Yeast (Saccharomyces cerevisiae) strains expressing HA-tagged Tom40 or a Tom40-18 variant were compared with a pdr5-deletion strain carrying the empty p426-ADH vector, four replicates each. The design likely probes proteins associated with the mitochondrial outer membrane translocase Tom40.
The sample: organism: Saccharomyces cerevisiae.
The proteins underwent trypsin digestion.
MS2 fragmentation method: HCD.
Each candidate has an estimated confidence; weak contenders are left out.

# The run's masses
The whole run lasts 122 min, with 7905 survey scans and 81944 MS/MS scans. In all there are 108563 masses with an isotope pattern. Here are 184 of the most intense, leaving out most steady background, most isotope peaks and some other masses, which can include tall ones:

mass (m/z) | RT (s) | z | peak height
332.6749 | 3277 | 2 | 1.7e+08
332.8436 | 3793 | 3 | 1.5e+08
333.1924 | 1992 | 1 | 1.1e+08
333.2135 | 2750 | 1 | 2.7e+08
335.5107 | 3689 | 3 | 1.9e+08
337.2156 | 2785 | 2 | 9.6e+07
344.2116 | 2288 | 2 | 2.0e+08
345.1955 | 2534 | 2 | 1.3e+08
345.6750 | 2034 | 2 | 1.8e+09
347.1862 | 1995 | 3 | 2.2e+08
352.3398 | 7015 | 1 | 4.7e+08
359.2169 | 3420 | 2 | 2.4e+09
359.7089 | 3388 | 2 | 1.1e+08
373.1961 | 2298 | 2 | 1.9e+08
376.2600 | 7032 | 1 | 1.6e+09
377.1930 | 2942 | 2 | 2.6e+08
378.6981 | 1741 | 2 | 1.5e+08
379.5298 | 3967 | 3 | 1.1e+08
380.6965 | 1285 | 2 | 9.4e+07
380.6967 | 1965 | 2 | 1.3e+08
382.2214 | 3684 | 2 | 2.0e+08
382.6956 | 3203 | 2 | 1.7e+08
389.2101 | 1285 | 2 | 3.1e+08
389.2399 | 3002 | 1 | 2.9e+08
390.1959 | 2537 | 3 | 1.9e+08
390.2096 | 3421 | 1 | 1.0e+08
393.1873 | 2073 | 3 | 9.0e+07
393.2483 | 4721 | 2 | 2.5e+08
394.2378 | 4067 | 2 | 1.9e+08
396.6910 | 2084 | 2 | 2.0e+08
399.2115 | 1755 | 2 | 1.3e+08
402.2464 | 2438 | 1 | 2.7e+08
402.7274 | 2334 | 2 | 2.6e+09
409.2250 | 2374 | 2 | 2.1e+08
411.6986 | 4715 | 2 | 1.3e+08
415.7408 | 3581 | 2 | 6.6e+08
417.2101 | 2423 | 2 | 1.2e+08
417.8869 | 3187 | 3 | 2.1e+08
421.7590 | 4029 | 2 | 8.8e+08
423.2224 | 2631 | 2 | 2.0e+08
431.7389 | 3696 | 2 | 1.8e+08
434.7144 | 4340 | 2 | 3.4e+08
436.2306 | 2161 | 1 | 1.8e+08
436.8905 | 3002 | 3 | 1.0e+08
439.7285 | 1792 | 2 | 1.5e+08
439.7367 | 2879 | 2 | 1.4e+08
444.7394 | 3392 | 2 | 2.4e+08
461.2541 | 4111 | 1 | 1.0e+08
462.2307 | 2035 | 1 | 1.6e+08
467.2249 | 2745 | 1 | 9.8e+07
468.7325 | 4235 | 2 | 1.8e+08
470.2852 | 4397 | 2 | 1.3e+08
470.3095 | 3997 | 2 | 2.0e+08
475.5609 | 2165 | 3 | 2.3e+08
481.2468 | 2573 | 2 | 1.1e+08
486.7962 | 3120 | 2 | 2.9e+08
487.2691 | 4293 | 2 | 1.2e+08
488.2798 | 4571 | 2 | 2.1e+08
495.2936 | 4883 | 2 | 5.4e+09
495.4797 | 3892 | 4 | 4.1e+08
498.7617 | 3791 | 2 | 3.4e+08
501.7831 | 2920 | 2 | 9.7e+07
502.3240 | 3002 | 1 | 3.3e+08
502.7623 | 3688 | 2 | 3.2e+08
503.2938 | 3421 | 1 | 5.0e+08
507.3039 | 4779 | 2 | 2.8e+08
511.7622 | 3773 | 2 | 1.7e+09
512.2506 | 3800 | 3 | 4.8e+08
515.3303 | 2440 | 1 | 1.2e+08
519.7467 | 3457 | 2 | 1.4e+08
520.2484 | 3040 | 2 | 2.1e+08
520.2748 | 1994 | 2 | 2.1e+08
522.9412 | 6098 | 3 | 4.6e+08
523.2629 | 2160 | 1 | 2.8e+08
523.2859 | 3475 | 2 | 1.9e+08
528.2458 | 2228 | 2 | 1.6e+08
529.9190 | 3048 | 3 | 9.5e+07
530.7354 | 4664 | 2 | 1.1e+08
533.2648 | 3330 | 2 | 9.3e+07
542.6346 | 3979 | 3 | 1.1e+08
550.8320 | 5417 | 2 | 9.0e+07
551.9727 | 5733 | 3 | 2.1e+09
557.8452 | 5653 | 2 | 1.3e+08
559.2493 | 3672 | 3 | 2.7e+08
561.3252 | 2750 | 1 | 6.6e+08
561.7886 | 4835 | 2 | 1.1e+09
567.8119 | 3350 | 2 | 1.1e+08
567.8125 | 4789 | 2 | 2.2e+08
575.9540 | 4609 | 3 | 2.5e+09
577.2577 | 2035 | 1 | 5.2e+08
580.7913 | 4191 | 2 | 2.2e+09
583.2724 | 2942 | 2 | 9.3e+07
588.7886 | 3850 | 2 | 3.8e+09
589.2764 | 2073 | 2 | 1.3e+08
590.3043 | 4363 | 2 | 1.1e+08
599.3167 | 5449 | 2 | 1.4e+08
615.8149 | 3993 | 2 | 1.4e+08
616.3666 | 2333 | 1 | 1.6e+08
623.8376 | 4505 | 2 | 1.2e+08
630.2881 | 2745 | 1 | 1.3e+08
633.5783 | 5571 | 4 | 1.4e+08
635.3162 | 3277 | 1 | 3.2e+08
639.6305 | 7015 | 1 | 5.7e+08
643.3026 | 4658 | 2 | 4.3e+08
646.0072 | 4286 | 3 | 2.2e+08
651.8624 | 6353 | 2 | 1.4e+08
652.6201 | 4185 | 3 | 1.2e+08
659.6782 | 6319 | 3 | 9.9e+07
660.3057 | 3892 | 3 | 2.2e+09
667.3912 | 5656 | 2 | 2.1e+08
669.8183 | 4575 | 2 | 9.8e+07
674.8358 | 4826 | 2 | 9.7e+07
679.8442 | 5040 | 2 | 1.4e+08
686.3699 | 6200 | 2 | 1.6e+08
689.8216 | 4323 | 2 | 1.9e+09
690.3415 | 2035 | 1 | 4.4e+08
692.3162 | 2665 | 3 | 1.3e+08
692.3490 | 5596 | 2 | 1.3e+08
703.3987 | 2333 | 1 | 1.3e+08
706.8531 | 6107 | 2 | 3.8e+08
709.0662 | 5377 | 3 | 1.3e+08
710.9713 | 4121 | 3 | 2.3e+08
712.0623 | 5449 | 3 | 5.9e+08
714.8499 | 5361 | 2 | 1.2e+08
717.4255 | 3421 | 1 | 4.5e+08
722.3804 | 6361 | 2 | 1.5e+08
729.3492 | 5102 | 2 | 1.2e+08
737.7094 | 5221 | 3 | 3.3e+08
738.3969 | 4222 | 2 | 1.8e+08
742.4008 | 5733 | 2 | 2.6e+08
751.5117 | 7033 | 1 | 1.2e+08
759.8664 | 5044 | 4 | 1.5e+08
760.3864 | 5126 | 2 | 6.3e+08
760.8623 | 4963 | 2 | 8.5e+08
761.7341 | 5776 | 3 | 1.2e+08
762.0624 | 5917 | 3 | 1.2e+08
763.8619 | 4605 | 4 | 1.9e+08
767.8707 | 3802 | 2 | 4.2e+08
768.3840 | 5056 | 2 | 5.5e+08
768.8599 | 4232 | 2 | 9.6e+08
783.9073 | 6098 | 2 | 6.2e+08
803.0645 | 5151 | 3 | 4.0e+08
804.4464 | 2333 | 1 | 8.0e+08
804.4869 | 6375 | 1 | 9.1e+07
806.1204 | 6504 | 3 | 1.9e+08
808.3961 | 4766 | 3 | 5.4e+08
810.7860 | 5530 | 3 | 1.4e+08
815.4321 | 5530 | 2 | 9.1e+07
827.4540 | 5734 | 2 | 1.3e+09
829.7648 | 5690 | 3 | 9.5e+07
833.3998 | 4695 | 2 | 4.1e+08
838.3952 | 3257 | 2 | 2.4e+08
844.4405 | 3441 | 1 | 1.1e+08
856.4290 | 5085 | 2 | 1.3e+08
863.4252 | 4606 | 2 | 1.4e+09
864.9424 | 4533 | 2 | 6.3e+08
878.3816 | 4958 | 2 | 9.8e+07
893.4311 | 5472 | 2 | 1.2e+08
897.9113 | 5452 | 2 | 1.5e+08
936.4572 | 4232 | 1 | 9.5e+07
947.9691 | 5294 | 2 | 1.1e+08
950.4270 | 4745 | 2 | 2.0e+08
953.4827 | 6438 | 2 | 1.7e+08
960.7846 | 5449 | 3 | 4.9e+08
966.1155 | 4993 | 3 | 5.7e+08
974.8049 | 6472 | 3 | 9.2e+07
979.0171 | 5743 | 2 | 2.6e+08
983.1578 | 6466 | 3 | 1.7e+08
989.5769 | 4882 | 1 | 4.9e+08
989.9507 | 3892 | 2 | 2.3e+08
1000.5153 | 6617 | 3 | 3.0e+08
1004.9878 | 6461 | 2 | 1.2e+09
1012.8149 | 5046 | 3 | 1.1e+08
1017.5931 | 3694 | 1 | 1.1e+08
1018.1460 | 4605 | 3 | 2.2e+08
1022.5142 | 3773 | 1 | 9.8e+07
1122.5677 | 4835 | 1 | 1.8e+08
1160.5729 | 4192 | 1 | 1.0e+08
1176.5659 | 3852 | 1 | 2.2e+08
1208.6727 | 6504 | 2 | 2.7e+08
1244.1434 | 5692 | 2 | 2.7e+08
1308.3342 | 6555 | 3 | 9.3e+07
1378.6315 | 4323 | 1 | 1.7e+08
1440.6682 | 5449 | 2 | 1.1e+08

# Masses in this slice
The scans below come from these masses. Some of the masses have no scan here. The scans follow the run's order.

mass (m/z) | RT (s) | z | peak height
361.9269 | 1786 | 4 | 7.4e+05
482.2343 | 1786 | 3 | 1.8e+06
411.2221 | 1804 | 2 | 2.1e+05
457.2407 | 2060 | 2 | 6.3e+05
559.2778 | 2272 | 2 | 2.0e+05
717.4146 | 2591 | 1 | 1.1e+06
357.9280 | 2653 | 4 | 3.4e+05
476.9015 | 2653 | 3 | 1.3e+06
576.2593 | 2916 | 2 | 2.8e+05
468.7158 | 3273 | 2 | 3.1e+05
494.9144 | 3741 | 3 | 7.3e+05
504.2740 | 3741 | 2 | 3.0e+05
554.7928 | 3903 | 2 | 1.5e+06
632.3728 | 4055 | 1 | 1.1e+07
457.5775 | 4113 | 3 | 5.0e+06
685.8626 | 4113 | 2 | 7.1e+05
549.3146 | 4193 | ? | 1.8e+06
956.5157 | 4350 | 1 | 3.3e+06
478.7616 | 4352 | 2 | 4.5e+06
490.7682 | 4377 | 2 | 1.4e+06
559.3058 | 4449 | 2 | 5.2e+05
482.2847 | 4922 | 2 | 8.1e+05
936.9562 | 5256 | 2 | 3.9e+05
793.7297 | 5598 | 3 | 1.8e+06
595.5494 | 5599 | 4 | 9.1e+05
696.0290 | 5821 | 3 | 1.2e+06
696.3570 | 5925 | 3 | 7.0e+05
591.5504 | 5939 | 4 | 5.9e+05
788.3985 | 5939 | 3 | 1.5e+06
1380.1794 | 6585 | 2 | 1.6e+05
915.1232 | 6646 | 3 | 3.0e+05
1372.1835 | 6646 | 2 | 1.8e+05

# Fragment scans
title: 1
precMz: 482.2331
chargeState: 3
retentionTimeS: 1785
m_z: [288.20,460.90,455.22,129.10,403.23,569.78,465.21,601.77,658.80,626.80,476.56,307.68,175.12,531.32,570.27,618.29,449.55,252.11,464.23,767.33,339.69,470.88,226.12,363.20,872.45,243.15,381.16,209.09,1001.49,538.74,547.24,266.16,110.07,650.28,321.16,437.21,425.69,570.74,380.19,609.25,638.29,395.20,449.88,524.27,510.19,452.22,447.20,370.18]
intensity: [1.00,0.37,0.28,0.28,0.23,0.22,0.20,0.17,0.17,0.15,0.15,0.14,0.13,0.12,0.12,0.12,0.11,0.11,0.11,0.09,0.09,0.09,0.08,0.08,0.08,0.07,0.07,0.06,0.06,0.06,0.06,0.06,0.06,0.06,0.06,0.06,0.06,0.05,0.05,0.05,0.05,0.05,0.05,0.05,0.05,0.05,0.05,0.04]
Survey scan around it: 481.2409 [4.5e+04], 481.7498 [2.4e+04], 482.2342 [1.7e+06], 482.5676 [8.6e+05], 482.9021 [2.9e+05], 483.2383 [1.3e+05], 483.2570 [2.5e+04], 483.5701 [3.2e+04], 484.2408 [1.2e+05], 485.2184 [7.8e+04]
Annotation:
  175.12 y1 +R
  288.20 y2 +L
  403.23 y3 +D
  531.32 y4 +K
  266.16 y4²⁺
  339.69 y5²⁺ +M[+15.9949]
  601.77 y9²⁺
  658.80 y10²⁺ +N
  243.15 b2 +KN
  638.29 b5 +HEE
  767.33 b6 +E
  307.68 y5-CH4SO²⁺
  395.20 y6-H2O²⁺
  872.45 y7-CH4SO
  626.80 y10-CH4SO²⁺
  650.28 y10-NH3²⁺
  226.12 b2-NH3
  570.74 b9-NH3²⁺
  460.90 parent-CH4SO³⁺
  476.56 parent-NH3³⁺
  252.11 internal-NH
  510.19 internal-NHEE
  110.07 imm H
Peptide: KNHEEEM[+15.9949]KDLR
Certainty: secure
Competing matches: none found

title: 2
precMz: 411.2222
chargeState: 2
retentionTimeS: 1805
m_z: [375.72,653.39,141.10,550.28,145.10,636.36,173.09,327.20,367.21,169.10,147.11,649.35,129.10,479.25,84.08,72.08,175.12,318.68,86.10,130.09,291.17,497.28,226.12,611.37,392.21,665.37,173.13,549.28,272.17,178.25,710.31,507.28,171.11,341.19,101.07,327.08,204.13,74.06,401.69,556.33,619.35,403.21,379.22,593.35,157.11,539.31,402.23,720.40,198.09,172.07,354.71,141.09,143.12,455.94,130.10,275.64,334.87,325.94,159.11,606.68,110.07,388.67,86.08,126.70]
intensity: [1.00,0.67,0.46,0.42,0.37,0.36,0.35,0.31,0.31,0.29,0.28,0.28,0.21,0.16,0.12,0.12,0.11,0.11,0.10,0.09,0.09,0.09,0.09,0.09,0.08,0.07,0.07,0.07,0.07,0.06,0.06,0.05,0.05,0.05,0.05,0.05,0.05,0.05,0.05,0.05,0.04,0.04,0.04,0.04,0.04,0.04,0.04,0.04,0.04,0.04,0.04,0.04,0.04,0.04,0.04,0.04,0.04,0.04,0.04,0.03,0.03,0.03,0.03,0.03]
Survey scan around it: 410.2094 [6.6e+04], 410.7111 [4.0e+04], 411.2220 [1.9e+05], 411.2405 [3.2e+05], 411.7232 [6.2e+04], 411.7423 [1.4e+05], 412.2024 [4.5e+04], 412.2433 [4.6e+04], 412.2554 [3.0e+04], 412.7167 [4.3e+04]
Annotation:
  147.11 y1 +K
  204.13 y2 +G
  291.17 y3 +S
  392.21 y4 +T
  479.25 y5 +S
  550.28 y6 +A
  649.35 y7 +V
  720.40 y8 +A
  173.09 b2 +TA
  129.10 y1-H2O
  130.09 y1-NH3
  74.06 a1
  145.10 a2
  72.08 imm V
  84.08 imm K-NH3
Peptide: TAVASTSGK
Certainty: secure
Competing matches: none found

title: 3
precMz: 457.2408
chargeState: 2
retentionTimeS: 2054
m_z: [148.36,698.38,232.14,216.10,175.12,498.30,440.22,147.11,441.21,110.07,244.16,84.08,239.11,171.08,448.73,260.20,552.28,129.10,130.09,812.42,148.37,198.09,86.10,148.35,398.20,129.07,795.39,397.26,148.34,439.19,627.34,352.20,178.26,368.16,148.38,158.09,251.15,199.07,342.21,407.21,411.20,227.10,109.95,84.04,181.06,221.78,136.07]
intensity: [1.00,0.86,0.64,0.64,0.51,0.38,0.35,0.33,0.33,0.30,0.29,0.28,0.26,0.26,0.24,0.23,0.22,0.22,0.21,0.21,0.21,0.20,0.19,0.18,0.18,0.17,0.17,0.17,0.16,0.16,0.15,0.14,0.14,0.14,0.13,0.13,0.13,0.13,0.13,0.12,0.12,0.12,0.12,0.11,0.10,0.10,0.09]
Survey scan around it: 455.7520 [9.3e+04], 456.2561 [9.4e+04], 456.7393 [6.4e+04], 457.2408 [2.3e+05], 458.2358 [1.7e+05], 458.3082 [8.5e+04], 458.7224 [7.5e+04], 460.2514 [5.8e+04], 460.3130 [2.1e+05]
Annotation:
  147.11 y1 +K
  260.20 y2 +L
  397.26 y3 +H
  498.30 y4 +T
  627.34 y5 +E
  698.38 y6 +A
  812.42 y7 +N
  216.10 b2 +TN
  129.10 y1-H2O
  130.09 y1-NH3
  795.39 y7-NH3
  398.20 y7-NH3²⁺
  198.09 b2-H2O
  199.07 b2-NH3
  448.73 parent-NH3²⁺
  352.20 internal-THL
  368.16 internal-ETH
  439.19 internal-AETH
  84.04 imm E-H2O
  84.08 imm K-NH3
  86.10 imm L/I
  110.07 imm H
Peptide: TNAETHLK
Certainty: secure
Competing matches: none found

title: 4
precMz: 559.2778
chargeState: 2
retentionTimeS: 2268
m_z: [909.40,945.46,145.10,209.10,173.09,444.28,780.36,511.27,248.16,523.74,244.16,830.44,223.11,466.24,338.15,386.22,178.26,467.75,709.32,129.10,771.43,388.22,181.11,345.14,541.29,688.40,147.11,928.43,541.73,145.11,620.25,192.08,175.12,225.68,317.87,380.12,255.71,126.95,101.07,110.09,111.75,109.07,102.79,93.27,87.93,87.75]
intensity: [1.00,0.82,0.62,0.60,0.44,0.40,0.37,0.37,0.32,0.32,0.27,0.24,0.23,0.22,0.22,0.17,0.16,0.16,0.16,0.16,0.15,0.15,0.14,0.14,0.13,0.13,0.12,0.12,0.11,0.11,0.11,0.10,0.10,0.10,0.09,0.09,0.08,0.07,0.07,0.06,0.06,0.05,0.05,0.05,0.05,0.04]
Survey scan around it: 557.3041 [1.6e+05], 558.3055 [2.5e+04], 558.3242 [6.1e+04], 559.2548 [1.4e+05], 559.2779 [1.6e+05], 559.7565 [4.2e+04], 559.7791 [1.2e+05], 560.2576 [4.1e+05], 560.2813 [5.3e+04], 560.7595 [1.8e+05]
Annotation:
  147.11 y1 +K
  248.16 y2 +T
  444.28 y4 +PV
  830.44 y8
  945.46 y9 +D
  173.09 b2 +TA
  345.14 b4 +DG
  129.10 y1-H2O
  928.43 y9-NH3
  145.10 a2
Peptide: TADGNNTPVTK
Certainty: secure
Competing matches: none found

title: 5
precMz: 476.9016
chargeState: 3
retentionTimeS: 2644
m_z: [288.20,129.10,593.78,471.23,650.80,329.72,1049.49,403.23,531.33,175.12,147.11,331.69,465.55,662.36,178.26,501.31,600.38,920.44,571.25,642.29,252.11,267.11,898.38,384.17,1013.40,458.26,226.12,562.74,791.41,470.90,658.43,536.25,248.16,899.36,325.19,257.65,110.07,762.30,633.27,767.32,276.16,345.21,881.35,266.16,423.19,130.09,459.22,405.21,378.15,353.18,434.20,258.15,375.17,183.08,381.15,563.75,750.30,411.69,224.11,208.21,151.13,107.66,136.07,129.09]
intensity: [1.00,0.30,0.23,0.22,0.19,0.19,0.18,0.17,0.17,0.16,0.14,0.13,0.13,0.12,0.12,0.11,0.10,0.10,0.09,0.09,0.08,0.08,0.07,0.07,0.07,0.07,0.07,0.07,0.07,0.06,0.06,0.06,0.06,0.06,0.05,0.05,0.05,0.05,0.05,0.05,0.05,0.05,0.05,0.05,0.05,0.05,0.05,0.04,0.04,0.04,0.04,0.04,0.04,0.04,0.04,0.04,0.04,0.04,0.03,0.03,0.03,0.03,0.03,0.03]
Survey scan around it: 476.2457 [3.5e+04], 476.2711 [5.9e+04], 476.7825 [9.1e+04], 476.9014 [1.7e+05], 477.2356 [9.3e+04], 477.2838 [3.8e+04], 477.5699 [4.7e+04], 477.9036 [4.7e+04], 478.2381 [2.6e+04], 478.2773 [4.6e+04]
Compared with scan 1, this peptide measures about 15.99 Da lighter. Shared peaks include that scan's b6, y1, y2, y3, y4 and y4²⁺. Shifted by that mass, divided by the ion's charge: that scan's y5²⁺ to 331.69, y9²⁺ to 593.78, y10²⁺ to 650.80.
Annotation:
  175.12 y1 +R
  288.20 y2 +L
  403.23 y3 +D
  531.33 y4 +K
  266.16 y4²⁺
  662.36 y5 +M
  331.69 y5²⁺
  791.41 y6 +E
  920.44 y7 +E
  1049.49 y8 +E
  593.78 y9²⁺ +H
  650.80 y10²⁺ +N
  434.20 y10³⁺
  767.32 b6
  384.17 b6²⁺
  898.38 b7 +M
  571.25 b9²⁺ +KD
  257.65 y4-NH3²⁺
  642.29 y10-NH3²⁺
  226.12 b2-NH3
  750.30 b6-NH3
  375.17 b6-H2O²⁺
  881.35 b7-NH3
  562.74 b9-NH3²⁺
  470.90 parent-H2O³⁺
  471.23 parent-NH3³⁺
  224.11 internal-NH-CO
  252.11 internal-NH
  267.11 internal-HE
  381.15 internal-NHE
  110.07 imm H
Peptide: KNHEEEMKDLR
Certainty: secure
Competing matches: none found

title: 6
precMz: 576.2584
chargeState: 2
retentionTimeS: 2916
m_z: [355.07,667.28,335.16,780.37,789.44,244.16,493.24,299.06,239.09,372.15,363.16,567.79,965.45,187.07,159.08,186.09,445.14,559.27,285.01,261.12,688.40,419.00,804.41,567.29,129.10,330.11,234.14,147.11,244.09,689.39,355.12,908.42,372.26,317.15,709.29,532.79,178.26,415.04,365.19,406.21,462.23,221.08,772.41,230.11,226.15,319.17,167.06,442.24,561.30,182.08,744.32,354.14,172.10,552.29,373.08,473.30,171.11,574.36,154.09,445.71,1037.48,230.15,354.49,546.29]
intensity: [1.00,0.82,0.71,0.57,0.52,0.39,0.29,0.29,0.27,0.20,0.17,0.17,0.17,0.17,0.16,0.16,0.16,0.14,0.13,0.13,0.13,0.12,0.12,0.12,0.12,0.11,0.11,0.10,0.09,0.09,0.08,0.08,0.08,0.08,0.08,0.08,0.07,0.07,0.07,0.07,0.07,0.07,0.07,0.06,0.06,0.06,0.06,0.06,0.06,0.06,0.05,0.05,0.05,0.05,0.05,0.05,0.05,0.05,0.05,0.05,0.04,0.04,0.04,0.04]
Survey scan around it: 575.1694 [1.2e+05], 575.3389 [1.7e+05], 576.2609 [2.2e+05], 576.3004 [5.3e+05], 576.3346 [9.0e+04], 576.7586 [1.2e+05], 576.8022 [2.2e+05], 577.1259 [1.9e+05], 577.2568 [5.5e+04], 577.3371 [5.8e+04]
Annotation:
  319.17 y3 +GSR
  406.21 y4 +S
  493.24 y5 +S
  667.28 y6 +C[+71.0371]
  780.37 y7 +I
  908.42 y8 +Q
  965.45 y9 +G
  187.07 b2 +N[+0.9840]A
  244.09 b3 +G
  372.15 b4 +Q
  445.71 y8-H2O²⁺
  354.14 b4-H2O
  355.12 b4-NH3
  159.08 a2
Peptide: N[+0.9840]AGQIC[+71.0371]SSGSR
Certainty: probable
Competing matches: none found

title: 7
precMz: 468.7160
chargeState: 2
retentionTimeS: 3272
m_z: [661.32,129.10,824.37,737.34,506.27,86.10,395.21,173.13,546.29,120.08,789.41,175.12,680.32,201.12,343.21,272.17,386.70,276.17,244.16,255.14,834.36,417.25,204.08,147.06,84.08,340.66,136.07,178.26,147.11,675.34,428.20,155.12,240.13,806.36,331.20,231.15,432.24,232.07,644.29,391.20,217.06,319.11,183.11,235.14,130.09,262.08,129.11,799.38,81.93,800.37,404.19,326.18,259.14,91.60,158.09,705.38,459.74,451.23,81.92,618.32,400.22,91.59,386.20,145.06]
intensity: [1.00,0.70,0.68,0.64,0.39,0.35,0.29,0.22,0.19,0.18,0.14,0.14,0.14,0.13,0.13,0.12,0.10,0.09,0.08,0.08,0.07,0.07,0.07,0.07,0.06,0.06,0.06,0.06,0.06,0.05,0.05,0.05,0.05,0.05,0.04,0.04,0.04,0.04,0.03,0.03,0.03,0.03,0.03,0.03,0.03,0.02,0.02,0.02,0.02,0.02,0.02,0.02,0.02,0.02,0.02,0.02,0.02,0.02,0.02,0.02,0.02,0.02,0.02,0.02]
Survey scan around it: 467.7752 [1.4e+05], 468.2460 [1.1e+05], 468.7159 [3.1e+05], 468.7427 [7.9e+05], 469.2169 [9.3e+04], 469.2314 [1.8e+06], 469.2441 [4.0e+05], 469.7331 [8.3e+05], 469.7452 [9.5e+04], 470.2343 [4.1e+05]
Annotation:
  147.11 y1 +K
  244.16 y2 +P
  331.20 y3 +S
  432.24 y4 +T
  618.32 y5 +W
  675.34 y6 +G
  262.08 b2 +M[+15.9949]N
  319.11 b3 +G
  129.10 y1-H2O
  130.09 y1-NH3
  84.08 imm K-NH3
Peptide: M[+15.9949]NGWTSPK
Certainty: probable
Competing matches: none found

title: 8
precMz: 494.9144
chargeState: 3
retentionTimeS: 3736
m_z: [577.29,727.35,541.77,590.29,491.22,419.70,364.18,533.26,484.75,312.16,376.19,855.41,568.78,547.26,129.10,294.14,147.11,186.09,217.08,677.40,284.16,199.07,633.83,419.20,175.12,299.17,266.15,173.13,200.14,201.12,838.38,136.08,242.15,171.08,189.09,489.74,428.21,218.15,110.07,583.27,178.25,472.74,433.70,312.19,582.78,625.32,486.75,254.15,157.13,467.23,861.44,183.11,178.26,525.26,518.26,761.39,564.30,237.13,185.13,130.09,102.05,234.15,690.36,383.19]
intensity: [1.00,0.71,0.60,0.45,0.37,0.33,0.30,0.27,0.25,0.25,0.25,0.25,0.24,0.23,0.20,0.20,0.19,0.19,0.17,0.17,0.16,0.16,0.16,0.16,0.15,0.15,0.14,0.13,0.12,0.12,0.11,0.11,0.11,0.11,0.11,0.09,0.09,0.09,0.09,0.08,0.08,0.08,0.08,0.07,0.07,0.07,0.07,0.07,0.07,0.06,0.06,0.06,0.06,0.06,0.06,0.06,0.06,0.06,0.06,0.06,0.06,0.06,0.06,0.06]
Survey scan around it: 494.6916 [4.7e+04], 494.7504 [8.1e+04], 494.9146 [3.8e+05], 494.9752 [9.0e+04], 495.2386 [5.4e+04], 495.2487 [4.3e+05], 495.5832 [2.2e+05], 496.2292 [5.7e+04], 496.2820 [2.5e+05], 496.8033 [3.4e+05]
Annotation:
  175.12 y1 +R
  376.19 y3 +SN
  491.22 y4 +D
  590.29 y5 +V
  727.35 y6 +H
  364.18 y6²⁺
  855.41 y7 +Q
  428.21 y7²⁺
  484.75 y8²⁺ +L
  541.77 y9²⁺ +N
  577.29 y10²⁺ +A
  633.83 y11²⁺ +I
  217.08 b2 +ES
  838.38 y7-NH3
  419.20 y7-H2O²⁺
  419.70 y7-NH3²⁺
  533.26 y9-NH3²⁺
  568.78 y10-NH3²⁺
  625.32 y11-NH3²⁺
  199.07 b2-H2O
  312.16 b3-H2O
  383.19 b4-H2O
  102.05 a1
  189.09 a2
  157.13 internal-IA-CO
  173.13 internal-SI-CO
  183.11 internal-SI-H2O
  185.13 internal-IA
  186.09 internal-AN
  201.12 internal-SI
  237.13 internal-HV
  242.15 internal-LQ
  299.17 internal-IAN
  110.07 imm H
Peptide: ESIANLQHVDSNR
Certainty: secure
Competing matches: none found

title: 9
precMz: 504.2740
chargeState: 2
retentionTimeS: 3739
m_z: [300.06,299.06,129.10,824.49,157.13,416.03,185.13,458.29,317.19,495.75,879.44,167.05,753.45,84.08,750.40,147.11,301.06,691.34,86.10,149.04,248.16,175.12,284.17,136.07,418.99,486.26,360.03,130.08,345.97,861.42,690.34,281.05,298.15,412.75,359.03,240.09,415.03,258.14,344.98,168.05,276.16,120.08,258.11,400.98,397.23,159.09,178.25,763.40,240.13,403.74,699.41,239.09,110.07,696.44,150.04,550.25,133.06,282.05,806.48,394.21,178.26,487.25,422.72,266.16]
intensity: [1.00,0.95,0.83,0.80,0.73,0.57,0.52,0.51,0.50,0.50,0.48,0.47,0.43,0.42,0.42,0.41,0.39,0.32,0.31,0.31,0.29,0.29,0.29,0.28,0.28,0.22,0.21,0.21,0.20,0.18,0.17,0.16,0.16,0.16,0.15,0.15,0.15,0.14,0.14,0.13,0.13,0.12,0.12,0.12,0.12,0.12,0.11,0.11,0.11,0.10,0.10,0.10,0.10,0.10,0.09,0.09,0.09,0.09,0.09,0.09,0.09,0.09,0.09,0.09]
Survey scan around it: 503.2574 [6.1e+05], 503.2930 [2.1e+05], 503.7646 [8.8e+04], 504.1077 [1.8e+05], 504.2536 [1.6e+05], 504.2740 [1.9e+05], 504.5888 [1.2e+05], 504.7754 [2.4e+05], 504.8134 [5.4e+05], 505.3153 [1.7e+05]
Annotation:
  147.11 y1 +K
  248.16 y2 +T
  458.29 y4 +PL
  750.40 y6 +YE
  879.44 y7 +E
  258.14 b2 +KE
  550.25 b4 +YE
  861.42 b7 +PLT
  129.10 y1-H2O
  130.08 y1-NH3
  240.13 b2-H2O
  495.75 parent-NH3²⁺
  84.08 imm K-NH3
  86.10 imm L/I
  136.07 imm Y
Peptide: KEYEPLTK
Certainty: probable
Competing matches: none found

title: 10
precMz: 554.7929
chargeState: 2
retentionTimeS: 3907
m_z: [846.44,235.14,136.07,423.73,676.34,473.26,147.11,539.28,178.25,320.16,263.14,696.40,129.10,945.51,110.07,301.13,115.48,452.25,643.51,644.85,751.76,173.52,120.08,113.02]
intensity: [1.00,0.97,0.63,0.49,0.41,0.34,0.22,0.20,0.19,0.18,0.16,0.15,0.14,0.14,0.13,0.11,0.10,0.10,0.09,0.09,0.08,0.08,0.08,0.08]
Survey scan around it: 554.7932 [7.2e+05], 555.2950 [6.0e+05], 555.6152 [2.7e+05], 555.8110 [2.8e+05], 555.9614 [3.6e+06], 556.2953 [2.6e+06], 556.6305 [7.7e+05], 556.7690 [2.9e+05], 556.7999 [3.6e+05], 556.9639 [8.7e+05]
Annotation:
  147.11 y1 +K
  452.25 y4 +TGF
  539.28 y5 +S
  676.34 y6 +H
  846.44 y8 +GI
  423.73 y8²⁺
  945.51 y9 +V
  473.26 y9²⁺
  263.14 b2 +YV
  320.16 b3 +G
  129.10 y1-H2O
  235.14 a2
  110.07 imm H
  120.08 imm F
  136.07 imm Y
Peptide: YVGIHSTGFK
Certainty: secure
Competing matches: none found

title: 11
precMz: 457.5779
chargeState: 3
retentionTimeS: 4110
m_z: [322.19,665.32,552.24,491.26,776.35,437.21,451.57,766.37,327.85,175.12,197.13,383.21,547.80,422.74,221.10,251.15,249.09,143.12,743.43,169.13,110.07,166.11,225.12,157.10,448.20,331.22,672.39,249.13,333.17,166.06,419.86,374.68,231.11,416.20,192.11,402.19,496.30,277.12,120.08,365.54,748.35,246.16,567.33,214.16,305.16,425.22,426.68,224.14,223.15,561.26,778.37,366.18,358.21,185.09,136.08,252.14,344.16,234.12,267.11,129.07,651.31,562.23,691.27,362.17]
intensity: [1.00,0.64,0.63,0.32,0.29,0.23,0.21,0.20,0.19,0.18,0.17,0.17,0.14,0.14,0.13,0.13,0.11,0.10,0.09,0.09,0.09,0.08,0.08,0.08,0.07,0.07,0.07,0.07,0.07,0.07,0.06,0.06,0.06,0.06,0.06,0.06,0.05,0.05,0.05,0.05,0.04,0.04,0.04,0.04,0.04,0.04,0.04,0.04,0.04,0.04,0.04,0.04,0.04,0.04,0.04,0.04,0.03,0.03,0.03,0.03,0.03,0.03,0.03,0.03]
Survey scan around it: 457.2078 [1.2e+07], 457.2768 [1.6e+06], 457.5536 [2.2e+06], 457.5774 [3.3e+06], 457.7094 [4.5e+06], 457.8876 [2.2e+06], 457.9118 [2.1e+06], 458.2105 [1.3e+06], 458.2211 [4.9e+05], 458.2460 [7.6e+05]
Annotation:
  175.12 y1 +R
  331.22 y2 +R
  166.11 y2²⁺
  252.14 y4²⁺ +GD
  358.21 y6²⁺ +VI
  422.74 y7²⁺ +E
  491.26 y8²⁺ +H
  327.85 y8³⁺
  547.80 y9²⁺ +I
  365.54 y9³⁺
  277.12 b2 +EF
  451.57 parent-H2O³⁺
  110.07 imm H
  120.08 imm F
Peptide: EFIHEVIGDRR
Certainty: secure
Competing matches: none found

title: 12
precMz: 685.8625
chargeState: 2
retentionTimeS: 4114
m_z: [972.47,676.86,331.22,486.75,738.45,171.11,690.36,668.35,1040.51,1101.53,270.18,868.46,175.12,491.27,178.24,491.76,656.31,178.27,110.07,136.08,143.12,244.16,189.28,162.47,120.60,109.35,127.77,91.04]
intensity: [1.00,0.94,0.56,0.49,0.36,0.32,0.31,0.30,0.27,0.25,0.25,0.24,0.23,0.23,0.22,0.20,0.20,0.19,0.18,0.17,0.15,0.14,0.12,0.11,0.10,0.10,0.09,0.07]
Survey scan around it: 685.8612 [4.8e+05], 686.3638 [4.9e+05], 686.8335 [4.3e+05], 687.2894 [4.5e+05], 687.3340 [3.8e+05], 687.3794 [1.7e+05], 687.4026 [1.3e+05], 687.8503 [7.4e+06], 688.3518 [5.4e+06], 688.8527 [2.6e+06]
The same neutral mass as scan 11, at another charge and at about the same time. Shared peaks include that scan's y1, y2 and y8²⁺.
Annotation:
  175.12 y1 +R
  331.22 y2 +R
  491.27 y8²⁺
  656.31 b5
  868.46 b7 +VI
  1040.51 b9 +GD
  676.86 parent-H2O²⁺
  270.18 internal-VIG
  110.07 imm H
Peptide: EFIHEVIGDRR
Certainty: secure
Competing matches: none found

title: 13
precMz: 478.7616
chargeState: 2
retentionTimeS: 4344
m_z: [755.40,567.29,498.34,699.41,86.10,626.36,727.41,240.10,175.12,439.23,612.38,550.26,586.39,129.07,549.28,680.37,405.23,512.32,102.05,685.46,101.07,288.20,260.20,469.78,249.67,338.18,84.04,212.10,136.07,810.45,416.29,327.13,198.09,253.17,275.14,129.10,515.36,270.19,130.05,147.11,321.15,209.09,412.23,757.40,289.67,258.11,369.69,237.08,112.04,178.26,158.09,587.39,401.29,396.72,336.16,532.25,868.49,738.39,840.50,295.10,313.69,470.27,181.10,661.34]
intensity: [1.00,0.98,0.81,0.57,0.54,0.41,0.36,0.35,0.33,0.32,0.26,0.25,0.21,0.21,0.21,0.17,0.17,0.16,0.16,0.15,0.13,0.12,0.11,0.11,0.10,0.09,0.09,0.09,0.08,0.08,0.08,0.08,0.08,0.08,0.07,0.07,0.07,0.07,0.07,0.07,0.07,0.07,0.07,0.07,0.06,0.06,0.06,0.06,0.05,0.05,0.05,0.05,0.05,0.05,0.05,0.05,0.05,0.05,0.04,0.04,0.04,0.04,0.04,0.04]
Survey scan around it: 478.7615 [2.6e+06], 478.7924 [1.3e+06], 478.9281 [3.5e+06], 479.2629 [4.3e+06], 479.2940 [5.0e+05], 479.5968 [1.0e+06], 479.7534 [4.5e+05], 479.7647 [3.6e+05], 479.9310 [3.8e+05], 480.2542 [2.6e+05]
Annotation:
  175.12 y1 +R
  288.20 y2 +L
  401.29 y3 +I
  498.34 y4 +P
  249.67 y4²⁺
  612.38 y5 +N
  699.41 y6 +S
  130.05 b1 +[+42.0106]-S
  258.11 b2 +Q
  158.09 y1-NH3
  270.19 y2-H2O
  810.45 y7-NH3
  405.23 y7-H2O²⁺
  240.10 b2-H2O
  327.13 b3-H2O
  102.05 a1
  84.04 imm Q-NH3
  86.10 imm L/I
  101.07 imm Q
Peptide: [+42.0106]-SQSNPILR
Certainty: secure
Competing matches: none found

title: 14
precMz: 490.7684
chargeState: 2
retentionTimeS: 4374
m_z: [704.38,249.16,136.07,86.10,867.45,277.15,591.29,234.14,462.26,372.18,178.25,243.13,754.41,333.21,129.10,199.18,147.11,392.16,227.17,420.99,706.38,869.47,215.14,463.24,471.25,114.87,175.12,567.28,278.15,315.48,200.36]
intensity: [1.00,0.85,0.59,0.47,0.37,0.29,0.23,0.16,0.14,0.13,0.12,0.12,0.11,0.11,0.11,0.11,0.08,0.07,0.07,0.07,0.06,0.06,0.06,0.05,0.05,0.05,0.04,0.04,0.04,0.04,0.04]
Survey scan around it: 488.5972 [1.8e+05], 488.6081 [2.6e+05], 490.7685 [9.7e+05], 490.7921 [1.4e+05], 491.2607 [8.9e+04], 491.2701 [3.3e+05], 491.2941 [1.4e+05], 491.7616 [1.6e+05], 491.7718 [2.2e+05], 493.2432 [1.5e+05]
Annotation:
  147.11 y1 +K
  234.14 y2 +S
  333.21 y3 +V
  462.26 y4 +E
  591.29 y5 +E
  704.38 y6 +L
  867.45 y7 +Y
  277.15 b2 +LY
  129.10 y1-H2O
  249.16 a2
  215.14 internal-LE-CO
  243.13 internal-LE
  372.18 internal-LEE
  86.10 imm L/I
  136.07 imm Y
Peptide: LYLEEVSK
Certainty: secure
Competing matches: none found

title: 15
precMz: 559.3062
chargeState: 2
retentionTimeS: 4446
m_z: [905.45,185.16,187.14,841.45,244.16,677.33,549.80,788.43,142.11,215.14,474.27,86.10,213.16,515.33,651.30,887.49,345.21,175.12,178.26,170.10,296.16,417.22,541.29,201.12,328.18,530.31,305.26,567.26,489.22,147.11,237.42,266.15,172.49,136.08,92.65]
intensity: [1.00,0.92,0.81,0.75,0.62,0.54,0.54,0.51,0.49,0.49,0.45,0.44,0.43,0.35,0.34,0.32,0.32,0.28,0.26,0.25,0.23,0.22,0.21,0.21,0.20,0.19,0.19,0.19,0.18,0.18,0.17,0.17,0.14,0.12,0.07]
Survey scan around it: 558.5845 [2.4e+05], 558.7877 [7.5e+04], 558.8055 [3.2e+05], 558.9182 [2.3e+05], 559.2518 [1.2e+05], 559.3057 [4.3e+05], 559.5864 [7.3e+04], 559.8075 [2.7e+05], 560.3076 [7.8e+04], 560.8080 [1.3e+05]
Annotation:
  175.12 y1 +R
  417.22 y3 +NQ
  677.33 y5 +M[+15.9949]I
  905.45 y7 +DI
  213.16 b2 +LV
  328.18 b3 +D
  841.45 y7-CH4SO
  185.16 a2
  86.10 imm L/I
Peptide: LVDIM[+15.9949]INQR
Certainty: secure
Competing matches: none found

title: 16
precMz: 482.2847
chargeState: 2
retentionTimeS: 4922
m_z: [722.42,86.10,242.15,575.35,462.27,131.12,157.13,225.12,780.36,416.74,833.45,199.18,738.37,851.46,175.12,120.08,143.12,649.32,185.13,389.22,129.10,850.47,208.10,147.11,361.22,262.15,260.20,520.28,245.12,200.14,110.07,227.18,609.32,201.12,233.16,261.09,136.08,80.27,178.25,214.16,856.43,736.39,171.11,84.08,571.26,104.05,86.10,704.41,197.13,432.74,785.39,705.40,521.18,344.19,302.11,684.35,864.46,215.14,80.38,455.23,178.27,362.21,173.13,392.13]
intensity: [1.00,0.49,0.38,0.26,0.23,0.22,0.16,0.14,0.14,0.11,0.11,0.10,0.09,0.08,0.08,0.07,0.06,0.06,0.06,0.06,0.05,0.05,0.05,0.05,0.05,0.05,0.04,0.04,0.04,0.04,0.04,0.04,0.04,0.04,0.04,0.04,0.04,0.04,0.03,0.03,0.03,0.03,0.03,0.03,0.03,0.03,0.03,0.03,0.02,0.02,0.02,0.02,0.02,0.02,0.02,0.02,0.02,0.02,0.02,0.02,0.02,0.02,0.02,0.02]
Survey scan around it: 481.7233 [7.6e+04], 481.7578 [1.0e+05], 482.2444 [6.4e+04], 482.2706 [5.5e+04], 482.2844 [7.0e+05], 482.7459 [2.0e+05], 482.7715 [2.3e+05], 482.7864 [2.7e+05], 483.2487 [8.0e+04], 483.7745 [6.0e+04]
Annotation:
  175.12 y1 +R
  262.15 y2 +S
  361.22 y3 +V
  462.27 y4 +T
  575.35 y5 +I
  722.42 y6 +F
  850.47 y7 +Q
  242.15 b2 +LQ
  389.22 b3 +F
  245.12 y2-NH3
  344.19 y3-NH3
  704.41 y6-H2O
  705.40 y6-NH3
  833.45 y7-NH3
  416.74 y7-H2O²⁺
  225.12 b2-NH3
  214.16 a2
  173.13 internal-TV-CO
  197.13 internal-IT-H2O
  201.12 internal-TV
  215.14 internal-IT
  362.21 internal-FIT
  86.10 imm L/I
  120.08 imm F
Peptide: LQFITVSR
Certainty: secure
Competing matches: none found

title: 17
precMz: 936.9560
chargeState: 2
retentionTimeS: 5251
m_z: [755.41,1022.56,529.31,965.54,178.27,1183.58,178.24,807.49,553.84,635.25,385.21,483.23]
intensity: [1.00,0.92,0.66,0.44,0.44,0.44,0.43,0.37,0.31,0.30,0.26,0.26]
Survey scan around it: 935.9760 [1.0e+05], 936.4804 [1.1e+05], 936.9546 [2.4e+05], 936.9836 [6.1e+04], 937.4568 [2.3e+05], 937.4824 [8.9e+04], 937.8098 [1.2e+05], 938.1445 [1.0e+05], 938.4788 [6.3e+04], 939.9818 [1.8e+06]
Annotation:
  529.31 y5
  755.41 y7 +PE
  965.54 y9 +PL
  1022.56 y10 +G
Peptide: GTSDTQNFGPLPEPLSGR
Certainty: uncertain
Competing matches: none found

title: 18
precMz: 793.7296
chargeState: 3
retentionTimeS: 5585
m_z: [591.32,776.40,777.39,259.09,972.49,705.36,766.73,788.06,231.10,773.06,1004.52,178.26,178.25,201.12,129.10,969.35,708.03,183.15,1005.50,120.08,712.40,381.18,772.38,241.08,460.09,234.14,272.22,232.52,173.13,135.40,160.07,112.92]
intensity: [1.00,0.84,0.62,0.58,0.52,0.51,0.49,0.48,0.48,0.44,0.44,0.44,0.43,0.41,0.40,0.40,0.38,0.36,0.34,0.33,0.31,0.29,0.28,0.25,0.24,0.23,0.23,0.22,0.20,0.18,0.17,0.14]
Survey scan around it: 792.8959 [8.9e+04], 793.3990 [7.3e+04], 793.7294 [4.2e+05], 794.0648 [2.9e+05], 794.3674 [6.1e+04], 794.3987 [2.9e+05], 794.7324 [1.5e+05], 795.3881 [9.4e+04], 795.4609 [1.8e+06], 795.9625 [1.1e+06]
Annotation:
  234.14 y2 +SK
  381.18 y3 +M[+15.9949]
  591.32 y5 +PI
  705.36 y6 +N
  776.40 y7 +A
  1004.52 y9 +DI
  259.09 b2 +EE
  1005.50 b8
  129.10 y1-H2O
  712.40 y7-CH4SO
  241.08 b2-H2O
  231.10 a2
  788.06 parent-NH3³⁺
  120.08 imm F
Peptide: EEFDDKLKELQDIANPIM[+15.9949]SK
Certainty: probable
Competing matches: none found

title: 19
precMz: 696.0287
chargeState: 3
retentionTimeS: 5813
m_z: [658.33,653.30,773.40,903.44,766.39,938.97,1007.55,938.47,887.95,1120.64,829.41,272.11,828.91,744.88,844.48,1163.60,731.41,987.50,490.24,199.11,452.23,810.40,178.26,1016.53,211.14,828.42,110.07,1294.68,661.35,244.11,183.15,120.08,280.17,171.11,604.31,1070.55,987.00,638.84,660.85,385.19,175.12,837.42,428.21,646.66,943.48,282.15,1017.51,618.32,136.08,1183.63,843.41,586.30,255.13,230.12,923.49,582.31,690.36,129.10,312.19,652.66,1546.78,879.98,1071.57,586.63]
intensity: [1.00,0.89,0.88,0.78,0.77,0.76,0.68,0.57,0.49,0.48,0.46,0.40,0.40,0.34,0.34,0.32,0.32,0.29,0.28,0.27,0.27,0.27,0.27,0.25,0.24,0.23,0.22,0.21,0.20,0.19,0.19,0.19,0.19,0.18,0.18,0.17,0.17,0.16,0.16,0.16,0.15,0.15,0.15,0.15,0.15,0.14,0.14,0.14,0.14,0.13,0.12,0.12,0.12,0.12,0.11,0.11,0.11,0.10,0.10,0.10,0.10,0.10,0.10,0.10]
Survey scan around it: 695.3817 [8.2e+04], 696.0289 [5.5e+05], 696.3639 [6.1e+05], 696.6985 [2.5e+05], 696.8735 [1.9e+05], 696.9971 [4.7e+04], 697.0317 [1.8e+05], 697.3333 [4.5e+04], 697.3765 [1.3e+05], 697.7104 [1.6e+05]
Annotation:
  175.12 y1 +R
  490.24 y4 +SNN
  653.30 y5 +Y
  766.39 y6 +L
  903.44 y7 +H
  452.23 y7²⁺
  1016.53 y8 +L
  1163.60 y9 +F
  582.31 y9²⁺
  638.84 y10²⁺ +I
  744.88 y12²⁺ +PD
  773.40 y13²⁺ +G
  837.42 y14²⁺ +Q
  887.95 y15²⁺ +T
  938.47 y16²⁺ +T
  987.00 y17²⁺ +P
  658.33 y17³⁺
  211.14 b2 +IP
  312.19 b3 +T
  810.40 b8
  923.49 b9 +I
  1070.55 b10 +F
  1183.63 b11 +L
  660.85 b12²⁺ +H
  385.19 y3-H2O
  828.42 y14-H2O²⁺
  828.91 y14-NH3²⁺
  183.15 a2
  690.36 parent-NH3³⁺
  171.11 internal-PT-CO
  199.11 internal-PT
  230.12 internal-TQ
  428.21 internal-PTTQ
  110.07 imm H
  120.08 imm F
  136.08 imm Y
  661.35 b12²⁺ M+1
  829.41 y14-NH3²⁺ M+1
  938.97 y16²⁺ M+1
  987.50 y17²⁺ M+1
Peptide: IPTTQGPDIFLHLYSNNR
Certainty: secure
Competing matches: none found

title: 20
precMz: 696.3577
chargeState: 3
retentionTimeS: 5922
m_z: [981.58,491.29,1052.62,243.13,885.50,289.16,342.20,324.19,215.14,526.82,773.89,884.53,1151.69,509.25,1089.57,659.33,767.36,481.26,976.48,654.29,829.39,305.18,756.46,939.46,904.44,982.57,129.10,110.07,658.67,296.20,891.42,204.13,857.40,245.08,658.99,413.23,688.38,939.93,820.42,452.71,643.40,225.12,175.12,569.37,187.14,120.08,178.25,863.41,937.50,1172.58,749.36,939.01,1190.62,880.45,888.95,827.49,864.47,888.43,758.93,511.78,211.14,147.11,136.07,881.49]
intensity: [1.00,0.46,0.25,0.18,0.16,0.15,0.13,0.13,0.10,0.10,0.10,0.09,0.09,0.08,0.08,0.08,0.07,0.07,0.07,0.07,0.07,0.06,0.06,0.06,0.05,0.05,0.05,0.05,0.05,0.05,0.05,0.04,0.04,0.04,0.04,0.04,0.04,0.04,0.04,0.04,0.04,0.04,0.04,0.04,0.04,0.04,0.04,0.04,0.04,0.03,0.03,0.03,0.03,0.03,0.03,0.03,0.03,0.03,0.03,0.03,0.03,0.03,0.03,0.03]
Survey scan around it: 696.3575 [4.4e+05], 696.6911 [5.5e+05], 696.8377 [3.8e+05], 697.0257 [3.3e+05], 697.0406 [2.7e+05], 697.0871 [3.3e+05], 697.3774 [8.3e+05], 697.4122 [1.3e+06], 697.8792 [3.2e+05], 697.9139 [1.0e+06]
Relative to scan 19, the neutral mass is about 0.99 Da heavier. Recurring here: scan 19's b2 and y1. Moved by the same mass, divided by the ion's charge: scan 19's y5 to 654.29, y6 to 767.36, y7 to 904.44, y7²⁺ to 452.71, y13²⁺ to 773.89.
Annotation:
  175.12 y1 +R
  289.16 y2 +N
  654.29 y5 +YSN[+0.9840]
  767.36 y6 +L
  904.44 y7 +H
  452.71 y7²⁺
  509.25 y8²⁺ +L
  773.89 y13²⁺
  888.43 y15²⁺ +TQ
  211.14 b2 +IP
  413.23 b4 +TT
  749.36 y6-H2O
  829.39 y14-NH3²⁺
  110.07 imm H
  120.08 imm F
  136.07 imm Y
Peptide: IPTTQGPDIFLHLYSN[+0.9840]NR
Certainty: probable
Competing matches: none found

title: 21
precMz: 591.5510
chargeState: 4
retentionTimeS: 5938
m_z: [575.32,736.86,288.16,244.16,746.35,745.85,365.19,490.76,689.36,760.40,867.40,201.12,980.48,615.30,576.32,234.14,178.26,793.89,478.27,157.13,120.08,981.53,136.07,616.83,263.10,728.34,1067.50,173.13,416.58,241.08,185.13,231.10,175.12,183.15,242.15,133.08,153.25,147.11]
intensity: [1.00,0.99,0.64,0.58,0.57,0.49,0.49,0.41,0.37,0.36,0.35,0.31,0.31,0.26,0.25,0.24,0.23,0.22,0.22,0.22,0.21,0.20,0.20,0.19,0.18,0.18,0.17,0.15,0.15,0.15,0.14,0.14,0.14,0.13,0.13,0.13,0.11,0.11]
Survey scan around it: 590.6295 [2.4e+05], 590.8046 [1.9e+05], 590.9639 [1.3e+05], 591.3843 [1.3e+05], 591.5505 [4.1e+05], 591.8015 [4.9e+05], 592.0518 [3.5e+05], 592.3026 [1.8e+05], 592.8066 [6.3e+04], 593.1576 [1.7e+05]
Against scan 18, this peptide measures about 15.99 Da lighter. Shared peaks include scan 18's y2. Moved by the same mass: scan 18's y3 to 365.19, y5 to 575.32, y6 to 689.36, y7 to 760.40.
Annotation:
  147.11 y1 +K
  234.14 y2 +S
  365.19 y3 +M
  478.27 y4 +I
  575.32 y5 +P
  288.16 y5²⁺
  689.36 y6 +N
  760.40 y7 +A
  745.85 b12²⁺
  241.08 b2-H2O
  615.30 b10-H2O²⁺
  736.86 b12-H2O²⁺
  793.89 b13-NH3²⁺
  231.10 a2
  157.13 internal-IA-CO
  185.13 internal-IA
  120.08 imm F
  746.35 b12²⁺ M+1
Peptide: EEFDDKLKELQDIANPIMSK
Certainty: probable
Competing matches: none found

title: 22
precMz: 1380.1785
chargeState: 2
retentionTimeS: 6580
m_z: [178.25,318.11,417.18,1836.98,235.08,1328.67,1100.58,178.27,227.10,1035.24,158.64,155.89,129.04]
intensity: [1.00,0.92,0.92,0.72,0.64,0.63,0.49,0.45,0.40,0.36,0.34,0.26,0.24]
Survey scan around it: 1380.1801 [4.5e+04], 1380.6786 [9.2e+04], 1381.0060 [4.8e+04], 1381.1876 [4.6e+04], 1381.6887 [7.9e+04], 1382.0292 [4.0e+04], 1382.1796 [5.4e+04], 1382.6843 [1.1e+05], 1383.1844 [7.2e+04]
Annotation:
  1100.58 y9
  1328.67 y11 +DL
  1836.98 y16
  235.08 b2 +SM[+15.9949]
  318.11 b3-H2O
  417.18 b4-H2O
  227.10 internal-PE
Peptide: SM[+15.9949]TVFDPEPVQLADLSTQFFLTEK
Certainty: uncertain
Competing matches: none found

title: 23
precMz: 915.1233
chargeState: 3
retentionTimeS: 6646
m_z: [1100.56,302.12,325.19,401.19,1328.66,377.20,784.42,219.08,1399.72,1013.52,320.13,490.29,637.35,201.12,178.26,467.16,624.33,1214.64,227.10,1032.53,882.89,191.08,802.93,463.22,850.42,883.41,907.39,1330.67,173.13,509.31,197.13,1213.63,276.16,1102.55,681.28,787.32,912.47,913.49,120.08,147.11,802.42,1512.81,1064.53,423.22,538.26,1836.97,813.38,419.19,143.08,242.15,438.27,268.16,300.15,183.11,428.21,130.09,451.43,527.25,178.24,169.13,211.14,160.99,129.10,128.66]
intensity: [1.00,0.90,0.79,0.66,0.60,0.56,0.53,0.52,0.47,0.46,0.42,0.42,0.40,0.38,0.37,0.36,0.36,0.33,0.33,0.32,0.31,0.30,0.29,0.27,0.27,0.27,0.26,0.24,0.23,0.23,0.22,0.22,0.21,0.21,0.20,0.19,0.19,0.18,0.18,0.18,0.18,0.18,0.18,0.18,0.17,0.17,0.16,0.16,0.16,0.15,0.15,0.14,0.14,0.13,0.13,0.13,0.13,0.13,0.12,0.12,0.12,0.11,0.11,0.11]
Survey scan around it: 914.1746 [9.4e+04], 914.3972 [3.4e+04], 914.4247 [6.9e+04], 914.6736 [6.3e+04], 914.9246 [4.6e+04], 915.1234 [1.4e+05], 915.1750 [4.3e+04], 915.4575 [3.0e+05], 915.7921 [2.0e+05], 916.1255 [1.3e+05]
Annotation:
  147.11 y1 +K
  276.16 y2 +E
  377.20 y3 +T
  490.29 y4 +L
  637.35 y5 +F
  784.42 y6 +F
  912.47 y7 +Q
  1013.52 y8 +T
  1100.56 y9 +S
  1213.63 y10 +L
  1328.66 y11 +D
  1399.72 y12 +A
  1512.81 y13 +L
  1836.97 y16 +PVQ
  219.08 b2 +SM
  320.13 b3 +T
  419.19 b4 +V
  681.28 b6 +FD
  907.39 b8 +PE
  129.10 y1-H2O
  130.09 y1-NH3
  302.12 b3-H2O
  401.19 b4-H2O
  191.08 a2
  169.13 internal-PV-CO
  173.13 internal-TV-CO
  183.11 internal-TV-H2O
  197.13 internal-PV
  201.12 internal-TV
  227.10 internal-PE
  242.15 internal-QL
  300.15 internal-LAD
  325.19 internal-PVQ
  423.22 internal-PEPV
  438.27 internal-PVQL
  463.22 internal-TVFD
  509.31 internal-PVQLA
  624.33 internal-PVQLAD
  120.08 imm F
Peptide: SMTVFDPEPVQLADLSTQFFLTEK
Certainty: secure
Competing matches: none found

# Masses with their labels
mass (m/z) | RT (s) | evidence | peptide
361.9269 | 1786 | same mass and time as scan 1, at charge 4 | KNHEEEM[+15.9949]KDLR
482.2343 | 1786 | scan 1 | KNHEEEM[+15.9949]KDLR
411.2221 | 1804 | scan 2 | TAVASTSGK
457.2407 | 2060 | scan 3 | TNAETHLK
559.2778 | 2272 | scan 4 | TADGNNTPVTK
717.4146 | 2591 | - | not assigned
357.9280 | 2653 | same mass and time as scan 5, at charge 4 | KNHEEEMKDLR
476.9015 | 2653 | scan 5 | KNHEEEMKDLR
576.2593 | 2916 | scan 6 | N[+0.9840]AGQIC[+71.0371]SSGSR
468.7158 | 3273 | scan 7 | M[+15.9949]NGWTSPK
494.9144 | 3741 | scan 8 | ESIANLQHVDSNR
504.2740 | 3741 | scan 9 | KEYEPLTK
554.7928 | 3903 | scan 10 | YVGIHSTGFK
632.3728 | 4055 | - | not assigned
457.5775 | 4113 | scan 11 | EFIHEVIGDRR
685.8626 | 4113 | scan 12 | EFIHEVIGDRR
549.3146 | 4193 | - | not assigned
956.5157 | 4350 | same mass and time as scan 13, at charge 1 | [+42.0106]-SQSNPILR
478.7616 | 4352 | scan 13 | [+42.0106]-SQSNPILR
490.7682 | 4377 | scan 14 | LYLEEVSK
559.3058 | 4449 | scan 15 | LVDIM[+15.9949]INQR
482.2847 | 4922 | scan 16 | LQFITVSR
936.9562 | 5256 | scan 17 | GTSDTQNFGPLPEPLSGR (uncertain)
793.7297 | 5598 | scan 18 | EEFDDKLKELQDIANPIM[+15.9949]SK
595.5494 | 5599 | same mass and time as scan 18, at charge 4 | EEFDDKLKELQDIANPIM[+15.9949]SK
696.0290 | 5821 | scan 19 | IPTTQGPDIFLHLYSNNR
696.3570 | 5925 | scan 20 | IPTTQGPDIFLHLYSN[+0.9840]NR
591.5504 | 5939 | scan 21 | EEFDDKLKELQDIANPIMSK
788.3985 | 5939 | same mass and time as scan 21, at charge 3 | EEFDDKLKELQDIANPIMSK
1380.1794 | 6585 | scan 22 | SM[+15.9949]TVFDPEPVQLADLSTQFFLTEK (uncertain)
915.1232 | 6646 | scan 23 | SMTVFDPEPVQLADLSTQFFLTEK
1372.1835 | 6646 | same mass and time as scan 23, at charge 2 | SMTVFDPEPVQLADLSTQFFLTEK